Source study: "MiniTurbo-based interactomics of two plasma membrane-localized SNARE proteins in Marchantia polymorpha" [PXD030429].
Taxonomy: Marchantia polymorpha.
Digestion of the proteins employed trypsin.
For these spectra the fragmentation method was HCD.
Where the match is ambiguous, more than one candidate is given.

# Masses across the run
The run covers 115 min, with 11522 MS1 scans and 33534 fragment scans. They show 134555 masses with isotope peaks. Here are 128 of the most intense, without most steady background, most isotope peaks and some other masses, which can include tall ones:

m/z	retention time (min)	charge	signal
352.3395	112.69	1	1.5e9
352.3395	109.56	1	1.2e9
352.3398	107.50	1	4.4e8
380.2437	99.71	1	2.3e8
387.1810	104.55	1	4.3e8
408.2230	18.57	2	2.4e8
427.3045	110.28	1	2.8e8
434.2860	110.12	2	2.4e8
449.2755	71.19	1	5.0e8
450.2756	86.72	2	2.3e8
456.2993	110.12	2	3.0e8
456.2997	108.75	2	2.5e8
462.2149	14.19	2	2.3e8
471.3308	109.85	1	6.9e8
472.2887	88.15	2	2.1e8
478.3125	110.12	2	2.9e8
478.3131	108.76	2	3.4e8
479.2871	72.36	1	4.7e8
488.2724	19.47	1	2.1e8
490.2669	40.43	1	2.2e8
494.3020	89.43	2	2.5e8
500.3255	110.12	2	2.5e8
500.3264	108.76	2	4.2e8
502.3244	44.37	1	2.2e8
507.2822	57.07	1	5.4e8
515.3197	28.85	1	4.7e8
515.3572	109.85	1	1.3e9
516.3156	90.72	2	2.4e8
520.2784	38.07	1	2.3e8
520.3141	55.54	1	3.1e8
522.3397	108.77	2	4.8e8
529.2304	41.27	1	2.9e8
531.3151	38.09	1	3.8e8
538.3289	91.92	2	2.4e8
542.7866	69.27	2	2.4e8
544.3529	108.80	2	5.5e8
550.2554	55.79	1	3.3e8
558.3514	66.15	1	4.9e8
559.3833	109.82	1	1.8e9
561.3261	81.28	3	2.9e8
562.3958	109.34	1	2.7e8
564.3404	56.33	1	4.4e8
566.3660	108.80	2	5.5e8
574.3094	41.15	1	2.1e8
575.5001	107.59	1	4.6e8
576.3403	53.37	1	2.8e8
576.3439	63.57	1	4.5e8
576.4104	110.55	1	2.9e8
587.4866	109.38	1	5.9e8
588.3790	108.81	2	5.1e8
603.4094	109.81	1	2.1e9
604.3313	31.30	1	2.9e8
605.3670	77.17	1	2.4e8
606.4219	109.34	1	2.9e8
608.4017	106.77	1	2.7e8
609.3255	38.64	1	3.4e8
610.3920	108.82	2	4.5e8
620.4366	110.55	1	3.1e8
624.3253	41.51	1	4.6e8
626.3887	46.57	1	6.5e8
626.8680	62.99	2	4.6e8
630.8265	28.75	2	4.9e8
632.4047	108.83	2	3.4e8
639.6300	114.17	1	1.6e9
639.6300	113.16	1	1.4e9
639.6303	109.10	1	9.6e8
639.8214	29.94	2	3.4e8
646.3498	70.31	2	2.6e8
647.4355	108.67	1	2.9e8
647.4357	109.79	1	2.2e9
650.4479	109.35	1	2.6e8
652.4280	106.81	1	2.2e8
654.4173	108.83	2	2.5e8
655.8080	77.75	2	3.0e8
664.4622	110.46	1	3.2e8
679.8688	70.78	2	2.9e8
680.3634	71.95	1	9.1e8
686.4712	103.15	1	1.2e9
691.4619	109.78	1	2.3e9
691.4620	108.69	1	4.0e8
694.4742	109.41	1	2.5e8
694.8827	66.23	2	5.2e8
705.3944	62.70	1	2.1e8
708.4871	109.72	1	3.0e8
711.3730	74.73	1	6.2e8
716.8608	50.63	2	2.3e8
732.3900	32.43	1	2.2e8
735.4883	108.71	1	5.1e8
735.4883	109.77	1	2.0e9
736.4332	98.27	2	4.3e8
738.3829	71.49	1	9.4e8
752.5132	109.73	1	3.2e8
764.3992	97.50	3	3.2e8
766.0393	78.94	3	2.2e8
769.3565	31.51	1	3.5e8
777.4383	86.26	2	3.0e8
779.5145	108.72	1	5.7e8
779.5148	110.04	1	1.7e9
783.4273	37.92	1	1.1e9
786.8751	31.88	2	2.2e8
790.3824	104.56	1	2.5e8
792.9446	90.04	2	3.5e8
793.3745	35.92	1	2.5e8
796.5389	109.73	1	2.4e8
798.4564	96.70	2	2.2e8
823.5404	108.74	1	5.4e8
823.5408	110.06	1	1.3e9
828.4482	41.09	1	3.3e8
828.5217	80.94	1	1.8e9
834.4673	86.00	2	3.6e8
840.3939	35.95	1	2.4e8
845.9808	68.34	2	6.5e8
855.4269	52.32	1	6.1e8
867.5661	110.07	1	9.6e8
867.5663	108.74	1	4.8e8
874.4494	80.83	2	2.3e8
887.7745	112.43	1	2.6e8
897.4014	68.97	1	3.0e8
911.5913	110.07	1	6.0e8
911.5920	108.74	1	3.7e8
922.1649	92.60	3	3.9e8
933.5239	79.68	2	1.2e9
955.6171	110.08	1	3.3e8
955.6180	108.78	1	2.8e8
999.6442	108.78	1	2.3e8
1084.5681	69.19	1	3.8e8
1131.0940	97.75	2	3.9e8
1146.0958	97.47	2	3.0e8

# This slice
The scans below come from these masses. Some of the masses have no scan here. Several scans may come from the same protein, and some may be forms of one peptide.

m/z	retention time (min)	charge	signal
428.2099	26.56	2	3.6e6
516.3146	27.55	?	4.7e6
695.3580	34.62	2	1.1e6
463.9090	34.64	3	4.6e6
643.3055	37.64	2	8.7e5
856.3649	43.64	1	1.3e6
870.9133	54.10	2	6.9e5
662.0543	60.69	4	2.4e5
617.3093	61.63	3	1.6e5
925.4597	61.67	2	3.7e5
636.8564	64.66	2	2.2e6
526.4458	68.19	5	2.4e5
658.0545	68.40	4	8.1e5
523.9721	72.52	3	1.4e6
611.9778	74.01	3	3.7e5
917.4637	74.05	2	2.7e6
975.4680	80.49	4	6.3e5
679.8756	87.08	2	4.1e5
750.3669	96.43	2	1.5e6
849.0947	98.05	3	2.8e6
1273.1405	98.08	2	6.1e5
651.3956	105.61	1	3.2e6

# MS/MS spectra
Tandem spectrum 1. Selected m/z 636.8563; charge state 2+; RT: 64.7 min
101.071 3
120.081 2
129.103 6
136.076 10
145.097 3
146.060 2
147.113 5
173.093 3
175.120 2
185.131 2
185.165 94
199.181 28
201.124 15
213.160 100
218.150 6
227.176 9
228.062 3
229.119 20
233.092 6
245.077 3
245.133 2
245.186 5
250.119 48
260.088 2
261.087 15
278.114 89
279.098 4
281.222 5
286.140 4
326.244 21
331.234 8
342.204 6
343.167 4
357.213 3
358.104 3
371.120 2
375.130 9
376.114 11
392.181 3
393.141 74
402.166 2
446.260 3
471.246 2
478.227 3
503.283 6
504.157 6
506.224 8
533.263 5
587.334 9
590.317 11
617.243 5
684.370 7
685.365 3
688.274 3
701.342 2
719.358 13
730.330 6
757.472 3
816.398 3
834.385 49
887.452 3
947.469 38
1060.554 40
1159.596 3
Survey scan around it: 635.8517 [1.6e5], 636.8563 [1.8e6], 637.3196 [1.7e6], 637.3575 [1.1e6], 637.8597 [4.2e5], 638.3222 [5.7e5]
Likeliest peptide: IVIIDESGDIAK (confident)
Protein: Rhodanese domain-containing protein (Mp_6g00590, A0AAF6BM43)
Identified fragments: 129.103 is y1-H2O, 147.113 is y1, 185.131 is internal IA, 185.165 is a2, 199.181 is internal II-CO, 201.124 is y2-NH3, 213.160 is b2, 218.150 is y2, 227.176 is internal II, 229.119 is internal ID, 245.077 is internal DE, 260.088 is internal SGD, 286.140 is internal GDI, 326.244 is b3, 331.234 is y3, 342.204 is internal IID, 446.260 is y4, 471.246 is internal IIDE, 503.283 is y5, 590.317 is y6, 701.342 is y7-H2O, 719.358 is y7, 834.385 is y8, 947.469 is y9, 1060.554 is y10

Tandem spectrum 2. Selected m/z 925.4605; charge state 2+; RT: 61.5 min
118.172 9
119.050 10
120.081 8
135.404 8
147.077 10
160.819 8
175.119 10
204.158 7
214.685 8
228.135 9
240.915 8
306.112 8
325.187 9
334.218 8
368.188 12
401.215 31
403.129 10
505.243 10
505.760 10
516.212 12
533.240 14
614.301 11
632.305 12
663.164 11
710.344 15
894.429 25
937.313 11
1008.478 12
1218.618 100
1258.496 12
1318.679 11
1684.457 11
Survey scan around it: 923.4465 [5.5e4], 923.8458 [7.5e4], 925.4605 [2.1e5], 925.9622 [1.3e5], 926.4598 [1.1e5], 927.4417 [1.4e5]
Likeliest peptide: LNM(+15.99)SAVPINPSPPDPER (confident)
Protein: AAA+ ATPase domain-containing protein (AXG93_146s1020, A0A176W7G6)
Identified fragments: 175.119 is y1, 228.135 is b2, 306.112 is internal M(+15.99)SA, 325.187 is internal PIN, 401.215 is y3, 505.243 is a5, 516.212 is b5-NH3, 533.240 is b5, 614.301 is b6-H2O, 632.305 is b6, 710.344 is y6, 894.429 is y8, 1008.478 is y9, 1218.618 is y11

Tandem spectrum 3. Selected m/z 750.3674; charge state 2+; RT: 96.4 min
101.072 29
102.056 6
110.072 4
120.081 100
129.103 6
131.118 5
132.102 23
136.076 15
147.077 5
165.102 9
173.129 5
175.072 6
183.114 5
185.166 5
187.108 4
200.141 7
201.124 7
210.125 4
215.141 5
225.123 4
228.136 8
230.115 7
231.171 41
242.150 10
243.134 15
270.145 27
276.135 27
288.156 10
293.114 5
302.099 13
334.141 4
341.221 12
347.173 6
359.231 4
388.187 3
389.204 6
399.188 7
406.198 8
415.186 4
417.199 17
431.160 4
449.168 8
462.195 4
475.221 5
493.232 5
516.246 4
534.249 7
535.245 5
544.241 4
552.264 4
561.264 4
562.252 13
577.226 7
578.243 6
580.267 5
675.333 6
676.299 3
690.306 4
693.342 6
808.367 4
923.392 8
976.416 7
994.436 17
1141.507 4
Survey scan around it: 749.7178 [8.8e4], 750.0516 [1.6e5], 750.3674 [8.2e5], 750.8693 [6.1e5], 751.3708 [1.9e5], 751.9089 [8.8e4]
Likeliest peptide: SSLEYLDDAFQVL (confident)
Protein: AAA+ ATPase domain-containing protein (AXG93_146s1020, A0A176W7G6)
Identified fragments: 101.072 is imm(Q), 102.056 is imm(E), 120.081 is imm(F), 132.102 is y1, 136.076 is imm(Y), 147.077 is a2, 173.129 is internal SL-CO, 175.072 is b2, 183.114 is internal SL-H2O, 200.141 is internal QV-CO, 201.124 is internal SL, 215.141 is internal LE-CO, 225.123 is internal LE-H2O, 228.136 is internal QV, 231.171 is y2, 243.134 is internal LE, 270.145 is b3-H2O, 276.135 is internal FQ, 288.156 is b3, 293.114 is internal EY, 302.099 is internal DDA, 334.141 is internal DAF, 341.221 is y3-H2O, 347.173 is internal AFQ, 359.231 is y3, 388.187 is internal LEY-H2O, 389.204 is a4, 399.188 is b4-H2O, 406.198 is internal LEY, 415.186 is internal LDDA, 417.199 is b4, 449.168 is internal DDAF, 493.232 is internal SLEY, 552.264 is a5, 562.252 is b5-H2O, 580.267 is b5, 675.333 is b6-H2O, 693.342 is b6, 808.367 is b7, 923.392 is b8, 976.416 is b9-H2O, 994.436 is b9, 1141.507 is b10

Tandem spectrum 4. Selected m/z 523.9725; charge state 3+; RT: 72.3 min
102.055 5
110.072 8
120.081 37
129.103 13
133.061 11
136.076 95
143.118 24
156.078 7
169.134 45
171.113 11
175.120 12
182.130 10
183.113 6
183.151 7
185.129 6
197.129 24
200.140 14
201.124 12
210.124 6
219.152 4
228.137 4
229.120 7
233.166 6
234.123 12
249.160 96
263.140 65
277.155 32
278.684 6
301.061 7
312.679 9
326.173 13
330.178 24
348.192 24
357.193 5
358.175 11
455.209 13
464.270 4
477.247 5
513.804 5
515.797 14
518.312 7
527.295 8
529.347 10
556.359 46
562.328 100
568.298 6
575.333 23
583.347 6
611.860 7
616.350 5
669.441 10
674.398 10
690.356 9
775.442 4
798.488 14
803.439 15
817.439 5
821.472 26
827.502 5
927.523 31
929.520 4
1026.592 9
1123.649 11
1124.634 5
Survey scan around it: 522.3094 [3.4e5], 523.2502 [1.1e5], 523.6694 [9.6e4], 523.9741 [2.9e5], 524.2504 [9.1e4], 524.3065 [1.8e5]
Likeliest peptide: YIAVPVEELPGKVR (confident)
Protein: Rhodanese domain-containing protein (Mp_6g00590, A0AAF6BM43)
Identified fragments: 102.055 is imm(E), 136.076 is imm(Y), 143.118 is internal AV-CO, 169.134 is internal VP-CO, 171.113 is internal AV, 175.120 is y1, 185.129 is internal IA, 197.129 is internal VP, 201.124 is internal VE-CO, 229.120 is internal VE, 249.160 is a2, 277.155 is b2, 278.684 is y5++, 326.173 is internal PVE, 330.178 is b3-H2O, 348.192 is b3, 464.270 is y8++, 513.804 is y9++, 556.359 is y5, 562.328 is y10++, 568.298 is internal PVEEL, 611.860 is y11++, 669.441 is y6, 798.488 is y7, 927.523 is y8, 1026.592 is y9, 1123.649 is y10
Further peaks fit a co-eluting peptide: QVFVGPFVR (2+, m/z 524.80): 228.137 is b2, 518.312 is y4, 575.333 is y5, 674.398 is y6, 821.472 is y7

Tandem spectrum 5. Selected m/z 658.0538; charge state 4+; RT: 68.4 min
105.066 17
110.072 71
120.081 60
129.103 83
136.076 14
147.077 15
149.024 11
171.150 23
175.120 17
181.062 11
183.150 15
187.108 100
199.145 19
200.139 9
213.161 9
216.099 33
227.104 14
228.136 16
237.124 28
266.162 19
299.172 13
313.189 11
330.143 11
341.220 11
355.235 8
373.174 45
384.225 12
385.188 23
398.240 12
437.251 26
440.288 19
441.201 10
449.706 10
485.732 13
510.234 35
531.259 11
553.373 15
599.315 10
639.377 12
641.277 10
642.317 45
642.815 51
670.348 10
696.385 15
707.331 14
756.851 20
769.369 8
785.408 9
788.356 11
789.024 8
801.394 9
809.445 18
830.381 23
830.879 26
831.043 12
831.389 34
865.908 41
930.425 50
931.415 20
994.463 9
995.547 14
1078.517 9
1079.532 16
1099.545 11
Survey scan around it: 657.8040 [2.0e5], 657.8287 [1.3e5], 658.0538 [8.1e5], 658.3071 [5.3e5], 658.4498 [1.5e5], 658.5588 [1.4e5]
Likeliest peptide: HKEDMKEAFNDERPWYDVYR at M+1 (confident)
Protein: AAA+ ATPase domain-containing protein (AXG93_146s1020, A0A176W7G6)
Identified fragments: 110.072 is imm(H), 120.081 is imm(F), 136.076 is imm(Y), 175.120 is y1, 266.162 is b2, 373.174 is internal KED, 385.188 is b6++, 437.251 is y3, 441.201 is b7-NH3++, 449.706 is b7++, 510.234 is b4, 641.277 is b5, 642.317 is y9++, 642.815 is y9++ isotope, 756.851 is y11++, 769.369 is b6, 788.356 is y18+++, 830.381 is y12++, 830.879 is y12++ isotope, 831.043 is y19+++, 865.908 is y13++, 930.425 is y14++, 994.463 is y15++

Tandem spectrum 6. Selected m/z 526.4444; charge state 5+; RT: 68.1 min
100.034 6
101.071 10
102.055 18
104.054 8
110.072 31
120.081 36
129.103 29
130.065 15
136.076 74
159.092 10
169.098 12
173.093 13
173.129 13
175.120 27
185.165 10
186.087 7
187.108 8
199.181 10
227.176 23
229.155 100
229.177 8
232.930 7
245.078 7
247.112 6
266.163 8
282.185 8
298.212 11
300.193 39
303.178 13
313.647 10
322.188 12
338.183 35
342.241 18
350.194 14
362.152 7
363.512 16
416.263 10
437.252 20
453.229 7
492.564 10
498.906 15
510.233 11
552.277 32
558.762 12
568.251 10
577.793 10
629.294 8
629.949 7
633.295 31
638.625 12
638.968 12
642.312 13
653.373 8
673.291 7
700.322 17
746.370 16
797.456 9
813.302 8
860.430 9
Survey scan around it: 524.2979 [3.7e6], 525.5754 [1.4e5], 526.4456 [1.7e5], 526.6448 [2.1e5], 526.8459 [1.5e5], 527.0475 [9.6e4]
Likeliest peptide: HKEDMKEAFNDERPWYDVYR (confident)
Protein: AAA+ ATPase domain-containing protein (AXG93_146s1020, A0A176W7G6)
Identified fragments: 102.055 is imm(E), 104.054 is imm(M), 110.072 is imm(H), 120.081 is imm(F), 136.076 is imm(Y), 159.092 is imm(W), 175.120 is y1, 266.163 is b2, 338.183 is y2, 437.252 is y3, 510.233 is b4, 552.277 is y4, 558.762 is b9++, 577.793 is y8++, 638.625 is b15+++, 642.312 is y9++, 673.291 is b11++

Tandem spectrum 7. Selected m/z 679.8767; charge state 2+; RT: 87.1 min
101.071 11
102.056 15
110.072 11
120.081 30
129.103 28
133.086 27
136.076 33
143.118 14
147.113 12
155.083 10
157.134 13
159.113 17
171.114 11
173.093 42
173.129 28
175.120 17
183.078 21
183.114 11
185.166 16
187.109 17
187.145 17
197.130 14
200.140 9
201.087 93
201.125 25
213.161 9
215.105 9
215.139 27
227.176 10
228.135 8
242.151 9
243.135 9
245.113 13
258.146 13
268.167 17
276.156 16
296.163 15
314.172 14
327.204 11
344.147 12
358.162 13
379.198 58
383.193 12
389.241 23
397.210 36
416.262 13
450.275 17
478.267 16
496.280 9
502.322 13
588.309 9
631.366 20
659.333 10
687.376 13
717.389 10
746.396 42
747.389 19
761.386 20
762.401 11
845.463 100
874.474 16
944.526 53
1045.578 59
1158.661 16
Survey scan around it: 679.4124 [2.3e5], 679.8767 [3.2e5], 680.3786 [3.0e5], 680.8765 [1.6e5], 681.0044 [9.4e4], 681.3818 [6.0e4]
Likeliest peptide: EALTVVDELLEK (confident)
Protein: AAA+ ATPase domain-containing protein (AXG93_146s1020, A0A176W7G6)
Identified fragments: 102.056 is a1, 129.103 is y1-H2O, 147.113 is y1, 173.093 is a2, 173.129 is internal TV-CO, 183.078 is b2-H2O, 183.114 is internal TV-H2O, 187.109 is internal VD-CO, 187.145 is internal LT-CO, 197.130 is internal LT-H2O, 201.087 is b2, 201.125 is internal TV, 215.105 is internal VD, 215.139 is internal LT, 227.176 is internal LL, 243.135 is internal EL, 258.146 is y2-H2O, 276.156 is y2, 296.163 is b3-H2O, 314.172 is b3, 344.147 is internal VDE, 358.162 is internal DEL, 389.241 is y3, 397.210 is b4-H2O, 496.280 is b5-H2O, 502.322 is y4, 631.366 is y5, 746.396 is y6, 845.463 is y7, 944.526 is y8, 1045.578 is y9, 1158.661 is y10

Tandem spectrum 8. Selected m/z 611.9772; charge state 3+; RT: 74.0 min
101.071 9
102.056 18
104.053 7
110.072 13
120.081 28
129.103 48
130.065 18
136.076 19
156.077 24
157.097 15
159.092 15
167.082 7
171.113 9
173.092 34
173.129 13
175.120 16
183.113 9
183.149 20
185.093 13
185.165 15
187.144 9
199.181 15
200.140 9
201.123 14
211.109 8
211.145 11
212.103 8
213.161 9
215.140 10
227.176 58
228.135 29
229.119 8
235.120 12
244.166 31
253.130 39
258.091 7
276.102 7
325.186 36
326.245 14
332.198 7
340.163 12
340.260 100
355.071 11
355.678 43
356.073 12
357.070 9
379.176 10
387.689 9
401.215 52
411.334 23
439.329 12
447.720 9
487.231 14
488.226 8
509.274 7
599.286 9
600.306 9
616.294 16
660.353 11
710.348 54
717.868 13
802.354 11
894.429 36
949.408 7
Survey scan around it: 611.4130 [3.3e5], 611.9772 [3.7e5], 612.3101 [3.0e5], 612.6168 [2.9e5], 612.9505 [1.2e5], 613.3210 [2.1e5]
Relative to scan 2, the neutral mass is about 16.00 Da lighter. Recurring here: scan 2's b2, y1, y3, y6 and y8.
Likeliest peptide: LNMSAVPINPSPPDPER (probable)
Protein: AAA+ ATPase domain-containing protein (AXG93_146s1020, A0A176W7G6)
Identified fragments: 102.056 is imm(E), 104.053 is imm(M), 175.120 is y1, 200.140 is a2, 211.109 is b2-NH3, 228.135 is b2, 325.186 is internal PIN, 355.678 is y6++, 401.215 is y3, 447.720 is y8++, 509.274 is internal PINPS, 599.286 is b6-NH3, 710.348 is y6, 894.429 is y8

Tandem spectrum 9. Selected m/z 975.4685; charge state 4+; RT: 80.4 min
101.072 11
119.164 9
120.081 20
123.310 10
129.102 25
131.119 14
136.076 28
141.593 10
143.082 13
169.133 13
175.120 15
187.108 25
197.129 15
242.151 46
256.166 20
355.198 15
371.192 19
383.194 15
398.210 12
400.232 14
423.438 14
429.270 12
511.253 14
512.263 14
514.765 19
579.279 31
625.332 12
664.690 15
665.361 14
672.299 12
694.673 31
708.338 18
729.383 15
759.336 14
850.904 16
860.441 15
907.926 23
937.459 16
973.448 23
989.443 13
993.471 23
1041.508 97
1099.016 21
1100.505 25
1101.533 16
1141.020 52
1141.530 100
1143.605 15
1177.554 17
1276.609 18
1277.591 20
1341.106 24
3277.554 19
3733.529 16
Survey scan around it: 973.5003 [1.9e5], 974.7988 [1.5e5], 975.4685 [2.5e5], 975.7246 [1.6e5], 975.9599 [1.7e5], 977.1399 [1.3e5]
Likeliest peptide: AALLGDTGISETDVSN(+0.98)GVDPGLNGGASTPAMPQEDDLRR at M+1 (possible); or AALLGDTGISETDVSNGVDPGLNGGASTPAMPQEDDLRR at M+2 (unlikely)
The 1 Da shift has two readings: isotope or deamidation.
Protein: AAA+ ATPase domain-containing protein (AXG93_146s1020, A0A176W7G6), if the peptide is right
Identified fragments, taking the likeliest candidate: 101.072 is imm(Q), 143.082 is b2, 175.120 is y1, 256.166 is b3, 383.194 is internal DPGL, 514.765 is y8++, 694.673 is y20+++, 850.904 is y16++, 907.926 is y17++, 1041.508 is y20++, 1099.016 is y21++

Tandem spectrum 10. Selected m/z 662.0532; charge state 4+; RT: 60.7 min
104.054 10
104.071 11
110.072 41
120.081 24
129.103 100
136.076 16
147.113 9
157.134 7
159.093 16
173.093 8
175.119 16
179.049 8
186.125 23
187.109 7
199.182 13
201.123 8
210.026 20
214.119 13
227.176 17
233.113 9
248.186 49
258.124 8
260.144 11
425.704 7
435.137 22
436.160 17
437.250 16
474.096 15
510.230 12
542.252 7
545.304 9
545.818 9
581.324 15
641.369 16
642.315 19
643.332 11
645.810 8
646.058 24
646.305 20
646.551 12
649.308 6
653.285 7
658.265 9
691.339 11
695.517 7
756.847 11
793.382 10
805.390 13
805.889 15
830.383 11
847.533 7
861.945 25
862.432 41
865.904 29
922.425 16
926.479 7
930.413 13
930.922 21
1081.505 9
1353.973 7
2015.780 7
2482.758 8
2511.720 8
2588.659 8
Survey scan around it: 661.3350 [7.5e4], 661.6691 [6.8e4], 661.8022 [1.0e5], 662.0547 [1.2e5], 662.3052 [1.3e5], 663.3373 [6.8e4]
Likeliest peptide: HKEDM(+15.99)KEAFNDERPWYDVYR at M+1 (probable)
Protein: AAA+ ATPase domain-containing protein (AXG93_146s1020, A0A176W7G6)
Identified fragments: 104.054 is imm(M), 110.072 is imm(H), 120.081 is imm(F), 136.076 is imm(Y), 159.093 is imm(W), 175.119 is y1, 437.250 is y3, 510.230 is b4, 642.315 is y9++, 756.847 is y11++, 830.383 is y12++, 865.904 is y13++, 930.413 is y14++, 930.922 is y14++ isotope

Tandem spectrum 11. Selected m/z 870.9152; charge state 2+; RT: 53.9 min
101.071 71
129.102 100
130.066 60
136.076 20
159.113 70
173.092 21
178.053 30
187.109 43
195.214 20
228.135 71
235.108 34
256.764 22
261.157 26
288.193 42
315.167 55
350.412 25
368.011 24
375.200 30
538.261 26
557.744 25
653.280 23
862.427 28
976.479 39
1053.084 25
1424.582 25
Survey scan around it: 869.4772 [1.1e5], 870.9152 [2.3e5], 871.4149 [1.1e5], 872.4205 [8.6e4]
Likeliest peptide: SVQFSSEPNNLYNKN (probable)
Protein: Ribosomal eL28/Mak16 domain-containing protein (Mp_1g26940, A0AAF6AUP7)
Identified fragments: 101.071 is imm(Q), 136.076 is imm(Y), 159.113 is a2, 187.109 is b2, 261.157 is y2, 315.167 is b3, 375.200 is y3, 538.261 is y4, 976.479 is y8

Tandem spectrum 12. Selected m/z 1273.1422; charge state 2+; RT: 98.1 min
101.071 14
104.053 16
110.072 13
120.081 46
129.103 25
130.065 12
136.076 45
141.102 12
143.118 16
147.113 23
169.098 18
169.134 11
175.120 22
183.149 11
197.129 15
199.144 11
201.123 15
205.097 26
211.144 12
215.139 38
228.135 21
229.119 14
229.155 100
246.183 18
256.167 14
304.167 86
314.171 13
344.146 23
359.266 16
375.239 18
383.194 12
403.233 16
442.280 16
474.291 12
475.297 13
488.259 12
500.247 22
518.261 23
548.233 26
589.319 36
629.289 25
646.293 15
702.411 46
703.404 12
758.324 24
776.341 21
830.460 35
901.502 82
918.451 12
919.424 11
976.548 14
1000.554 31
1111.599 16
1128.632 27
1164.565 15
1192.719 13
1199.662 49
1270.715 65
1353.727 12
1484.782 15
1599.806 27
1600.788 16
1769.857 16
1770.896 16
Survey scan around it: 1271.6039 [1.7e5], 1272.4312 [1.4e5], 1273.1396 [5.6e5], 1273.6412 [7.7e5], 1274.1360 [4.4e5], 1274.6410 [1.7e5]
Likeliest peptide: FGVVDEEGLDDVAAQVAQLDDLVK (confident)
Protein: AAA+ ATPase domain-containing protein (AXG93_146s1020, A0A176W7G6)
Identified fragments: 101.071 is imm(Q), 120.081 is imm(F), 129.103 is y1-H2O, 147.113 is y1, 199.144 is internal VV, 201.123 is internal LD-CO, 205.097 is b2, 228.135 is internal QV, 229.119 is internal LD, 229.155 is y2-NH3, 246.183 is y2, 256.167 is internal GVV, 304.167 is b3, 314.171 is internal VVD, 344.146 is internal VDE, 359.266 is y3, 375.239 is a4, 403.233 is b4, 474.291 is y4, 500.247 is b5-H2O, 518.261 is b5, 589.319 is y5, 629.289 is b6-H2O, 702.411 is y6, 758.324 is b7-H2O, 776.341 is b7, 830.460 is y7, 901.502 is y8, 1000.554 is y9, 1111.599 is y10-NH3, 1128.632 is y10, 1199.662 is y11, 1270.715 is y12, 1484.782 is y14, 1599.806 is y15

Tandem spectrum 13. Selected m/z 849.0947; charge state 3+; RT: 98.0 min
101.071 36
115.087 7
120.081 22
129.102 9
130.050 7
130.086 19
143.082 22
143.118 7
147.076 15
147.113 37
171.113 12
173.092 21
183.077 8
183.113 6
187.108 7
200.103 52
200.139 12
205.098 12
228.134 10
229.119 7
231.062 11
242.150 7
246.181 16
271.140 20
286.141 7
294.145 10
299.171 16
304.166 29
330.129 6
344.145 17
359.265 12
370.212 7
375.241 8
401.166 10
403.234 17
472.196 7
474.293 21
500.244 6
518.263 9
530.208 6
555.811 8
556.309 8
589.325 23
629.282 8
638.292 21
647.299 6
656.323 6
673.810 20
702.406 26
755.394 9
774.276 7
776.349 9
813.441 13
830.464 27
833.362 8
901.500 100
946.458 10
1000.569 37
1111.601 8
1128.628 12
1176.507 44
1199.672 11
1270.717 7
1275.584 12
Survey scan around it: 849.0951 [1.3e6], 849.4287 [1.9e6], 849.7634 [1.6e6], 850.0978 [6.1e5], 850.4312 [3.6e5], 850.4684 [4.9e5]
The same neutral mass as scan 12, at another charge and at about the same time. The peaks in common include scan 12's y4, y5, y6, y7, y8, y9, y10 and y11.
Likeliest peptide: FGVVDEEGLDDVAAQVAQLDDLVK (confident)
Protein: AAA+ ATPase domain-containing protein (AXG93_146s1020, A0A176W7G6)
Identified fragments: 101.071 is imm(Q), 115.087 is internal AA-CO, 120.081 is imm(F), 129.102 is y1-H2O, 130.086 is y1-NH3, 143.082 is internal AA, 143.118 is internal GL-CO, 147.113 is y1, 171.113 is internal GL, 200.103 is internal AQ, 200.139 is internal QV-CO, 205.098 is b2, 228.134 is internal QV, 229.119 is internal LD, 231.062 is internal DD, 242.150 is internal QL, 246.181 is y2, 271.140 is internal AAQ, 286.141 is internal GLD, 299.171 is internal AQV, 304.166 is b3, 330.129 is internal DDV, 344.145 is internal VDE, 359.265 is y3, 370.212 is internal VAAQ, 375.241 is a4, 401.166 is internal GLDD, 403.234 is b4, 474.293 is y4, 518.263 is b5, 555.811 is y10-H2O++, 556.309 is y10-NH3++, 589.325 is y5, 647.299 is b6, 702.406 is y6, 776.349 is b7, 813.441 is y7-NH3, 830.464 is y7, 833.362 is b8, 901.500 is y8, 946.458 is b9, 1000.569 is y9, 1111.601 is y10-NH3, 1128.628 is y10, 1176.507 is b11, 1199.672 is y11, 1275.584 is b12

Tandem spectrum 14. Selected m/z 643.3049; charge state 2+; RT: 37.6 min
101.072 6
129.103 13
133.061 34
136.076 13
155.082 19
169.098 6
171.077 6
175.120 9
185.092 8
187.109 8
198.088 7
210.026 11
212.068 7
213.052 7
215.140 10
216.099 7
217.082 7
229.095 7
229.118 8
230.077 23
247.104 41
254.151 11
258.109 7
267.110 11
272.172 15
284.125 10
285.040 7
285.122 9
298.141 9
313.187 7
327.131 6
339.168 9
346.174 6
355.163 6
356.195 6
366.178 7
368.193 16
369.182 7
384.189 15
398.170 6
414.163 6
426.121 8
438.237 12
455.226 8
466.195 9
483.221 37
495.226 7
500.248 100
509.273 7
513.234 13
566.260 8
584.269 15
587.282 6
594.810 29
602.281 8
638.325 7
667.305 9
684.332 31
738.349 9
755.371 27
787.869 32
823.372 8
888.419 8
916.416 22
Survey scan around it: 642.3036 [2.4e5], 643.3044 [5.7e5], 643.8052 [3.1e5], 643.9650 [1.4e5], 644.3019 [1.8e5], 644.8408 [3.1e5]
Likeliest peptide: GGTSVEAPSPGVNN (confident)
Protein: AAA+ ATPase domain-containing protein (AXG93_146s1020, A0A176W7G6)
Identified fragments: 133.061 is y1, 155.082 is internal PG, 169.098 is internal AP, 185.092 is internal PS, 187.109 is internal SV, 198.088 is b3-H2O, 216.099 is b3, 229.095 is y2-H2O, 229.118 is internal VE, 230.077 is y2-NH3, 247.104 is y2, 254.151 is internal PGV, 285.122 is b4-H2O, 298.141 is internal EAP, 339.168 is internal PSPG, 346.174 is y3, 368.193 is internal PGVN, 384.189 is b5-H2O, 438.237 is internal PSPGV, 483.221 is y5-NH3, 500.248 is y5, 513.234 is b6-H2O, 584.269 is b7-H2O, 587.282 is y6, 602.281 is b7, 667.305 is y7-NH3, 684.332 is y7, 738.349 is y8-NH3, 755.371 is y8

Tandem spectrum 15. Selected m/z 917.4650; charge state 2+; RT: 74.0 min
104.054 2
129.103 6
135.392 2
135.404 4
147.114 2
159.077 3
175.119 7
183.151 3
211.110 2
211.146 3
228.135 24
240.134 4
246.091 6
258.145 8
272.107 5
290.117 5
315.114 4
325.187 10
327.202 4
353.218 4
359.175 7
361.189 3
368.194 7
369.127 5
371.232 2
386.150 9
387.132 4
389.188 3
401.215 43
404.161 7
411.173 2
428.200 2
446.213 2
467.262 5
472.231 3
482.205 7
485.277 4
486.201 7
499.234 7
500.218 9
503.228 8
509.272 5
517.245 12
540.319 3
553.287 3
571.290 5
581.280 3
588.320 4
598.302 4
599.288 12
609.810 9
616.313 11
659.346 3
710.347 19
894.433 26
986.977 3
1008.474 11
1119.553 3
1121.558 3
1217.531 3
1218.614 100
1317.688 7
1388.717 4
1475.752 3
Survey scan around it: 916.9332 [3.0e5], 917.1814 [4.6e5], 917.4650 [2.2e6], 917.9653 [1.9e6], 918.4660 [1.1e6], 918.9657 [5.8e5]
Same neutral mass as scan 8, in a different charge state and at about the same time. Shared peaks include scan 8's b2, y1, y3, y6 and y8.
Likeliest peptide: LNMSAVPINPSPPDPER (confident)
Protein: AAA+ ATPase domain-containing protein (AXG93_146s1020, A0A176W7G6)
Identified fragments: 104.054 is imm(M), 159.077 is internal SA, 175.119 is y1, 183.151 is internal PI-CO, 211.110 is b2-NH3, 211.146 is internal PI, 228.135 is b2, 240.134 is internal SAV-H2O, 246.091 is internal NM, 258.145 is internal SAV, 272.107 is internal MSA-H2O, 290.117 is internal MSA, 325.187 is internal PIN, 359.175 is b3, 389.188 is internal MSAV, 401.215 is y3, 404.161 is internal NMSA, 428.200 is b4-H2O, 499.234 is b5-H2O, 500.218 is b5-NH3, 509.272 is internal PINPS, 517.245 is b5, 588.320 is a6, 598.302 is b6-H2O, 599.288 is b6-NH3, 609.810 is y11++, 616.313 is b6, 659.346 is y12++, 710.347 is y6, 894.433 is y8, 1008.474 is y9, 1121.558 is y10, 1218.614 is y11, 1317.688 is y12, 1388.717 is y13, 1475.752 is y14

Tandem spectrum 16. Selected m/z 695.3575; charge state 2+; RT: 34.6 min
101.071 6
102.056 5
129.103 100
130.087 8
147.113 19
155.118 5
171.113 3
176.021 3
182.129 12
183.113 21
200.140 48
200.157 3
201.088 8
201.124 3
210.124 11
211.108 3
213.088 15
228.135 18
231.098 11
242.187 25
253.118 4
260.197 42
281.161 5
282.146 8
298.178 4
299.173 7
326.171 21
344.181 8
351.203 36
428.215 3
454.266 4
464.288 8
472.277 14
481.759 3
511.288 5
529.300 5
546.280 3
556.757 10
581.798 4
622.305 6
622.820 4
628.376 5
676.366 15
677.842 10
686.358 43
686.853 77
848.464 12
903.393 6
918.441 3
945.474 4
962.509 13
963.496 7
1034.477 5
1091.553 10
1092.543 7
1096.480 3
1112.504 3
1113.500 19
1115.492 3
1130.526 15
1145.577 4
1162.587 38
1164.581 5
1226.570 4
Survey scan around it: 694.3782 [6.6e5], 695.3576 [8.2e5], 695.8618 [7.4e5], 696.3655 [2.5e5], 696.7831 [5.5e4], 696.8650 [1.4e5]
Likeliest peptide: QVAENGYRPDLK (confident)
Protein: Ribosomal eL28/Mak16 domain-containing protein (Mp_1g26940, A0AAF6AUP7)
Identified fragments: 101.071 is a1, 102.056 is imm(E), 129.103 is y1-H2O, 130.087 is y1-NH3, 147.113 is y1, 171.113 is internal VA, 200.140 is a2, 201.088 is internal AE, 210.124 is b2-H2O, 211.108 is b2-NH3, 213.088 is internal PD, 228.135 is b2, 242.187 is y2-H2O, 260.197 is y2, 281.161 is b3-H2O, 282.146 is b3-NH3, 299.173 is b3, 326.171 is internal PDL, 428.215 is b4, 454.266 is y4-H2O, 472.277 is y4, 481.759 is y8++, 546.280 is y9++, 556.757 is b10-H2O++, 581.798 is y10++, 622.305 is b11++, 622.820 is y11-NH3++, 628.376 is y5, 686.358 is precursor-H2O++, 686.853 is precursor-NH3++, 848.464 is y7, 918.441 is b8, 945.474 is y8-NH3, 962.509 is y8, 1091.553 is y9, 1112.504 is b10-H2O, 1113.500 is b10-NH3, 1130.526 is b10, 1162.587 is y10, 1226.570 is b11-NH3

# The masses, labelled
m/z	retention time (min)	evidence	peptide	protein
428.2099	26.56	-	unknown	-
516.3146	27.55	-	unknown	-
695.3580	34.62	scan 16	QVAENGYRPDLK	Ribosomal eL28/Mak16 domain-containing protein (A0AAF6AUP7)
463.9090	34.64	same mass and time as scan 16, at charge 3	QVAENGYRPDLK	Ribosomal eL28/Mak16 domain-containing protein (A0AAF6AUP7)
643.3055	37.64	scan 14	GGTSVEAPSPGVNN	AAA+ ATPase domain-containing protein (A0A176W7G6)
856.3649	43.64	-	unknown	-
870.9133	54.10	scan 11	SVQFSSEPNNLYNKN	Ribosomal eL28/Mak16 domain-containing protein (A0AAF6AUP7)
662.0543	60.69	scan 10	HKEDM(+15.99)KEAFNDERPWYDVYR at M+1	AAA+ ATPase domain-containing protein (A0A176W7G6)
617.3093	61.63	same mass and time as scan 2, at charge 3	LNM(+15.99)SAVPINPSPPDPER	AAA+ ATPase domain-containing protein (A0A176W7G6)
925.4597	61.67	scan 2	LNM(+15.99)SAVPINPSPPDPER	AAA+ ATPase domain-containing protein (A0A176W7G6)
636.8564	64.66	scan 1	IVIIDESGDIAK	Rhodanese domain-containing protein (A0AAF6BM43)
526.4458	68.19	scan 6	HKEDMKEAFNDERPWYDVYR	AAA+ ATPase domain-containing protein (A0A176W7G6)
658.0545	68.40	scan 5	HKEDMKEAFNDERPWYDVYR at M+1	AAA+ ATPase domain-containing protein (A0A176W7G6)
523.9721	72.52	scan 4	YIAVPVEELPGKVR	Rhodanese domain-containing protein (A0AAF6BM43)
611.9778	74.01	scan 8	LNMSAVPINPSPPDPER	AAA+ ATPase domain-containing protein (A0A176W7G6)
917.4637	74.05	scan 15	LNMSAVPINPSPPDPER	AAA+ ATPase domain-containing protein (A0A176W7G6)
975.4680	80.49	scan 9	AALLGDTGISETDVSN(+0.98)GVDPGLNGGASTPAMPQEDDLRR at M+1 (only a guess)	AAA+ ATPase domain-containing protein (A0A176W7G6), if the peptide is right
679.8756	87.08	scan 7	EALTVVDELLEK	AAA+ ATPase domain-containing protein (A0A176W7G6)
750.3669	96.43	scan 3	SSLEYLDDAFQVL	AAA+ ATPase domain-containing protein (A0A176W7G6)
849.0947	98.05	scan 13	FGVVDEEGLDDVAAQVAQLDDLVK	AAA+ ATPase domain-containing protein (A0A176W7G6)
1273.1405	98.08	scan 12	FGVVDEEGLDDVAAQVAQLDDLVK	AAA+ ATPase domain-containing protein (A0A176W7G6)
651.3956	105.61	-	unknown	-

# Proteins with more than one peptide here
- Scans 1 and 4: 2 peptides of Rhodanese domain-containing protein (Mp_6g00590, A0AAF6BM43). These scans cover residues 278-291 and 321-332 of its 404 residues.
- Scans 2, 3, 5, 6, 7, 8, 10, 12, 13, 14 and 15: 6 peptides of AAA+ ATPase domain-containing protein (AXG93_146s1020, A0A176W7G6). These scans cover residues 2-15, 25-41, 221-232, 401-424, 480-492 and 503-522 of its 1186 residues. Scan 9 may belong here too.
- Scans 11 and 16: 2 peptides of Ribosomal eL28/Mak16 domain-containing protein (Mp_1g26940, A0AAF6AUP7). These scans cover residues 31-45 and 105-116 of its 149 residues.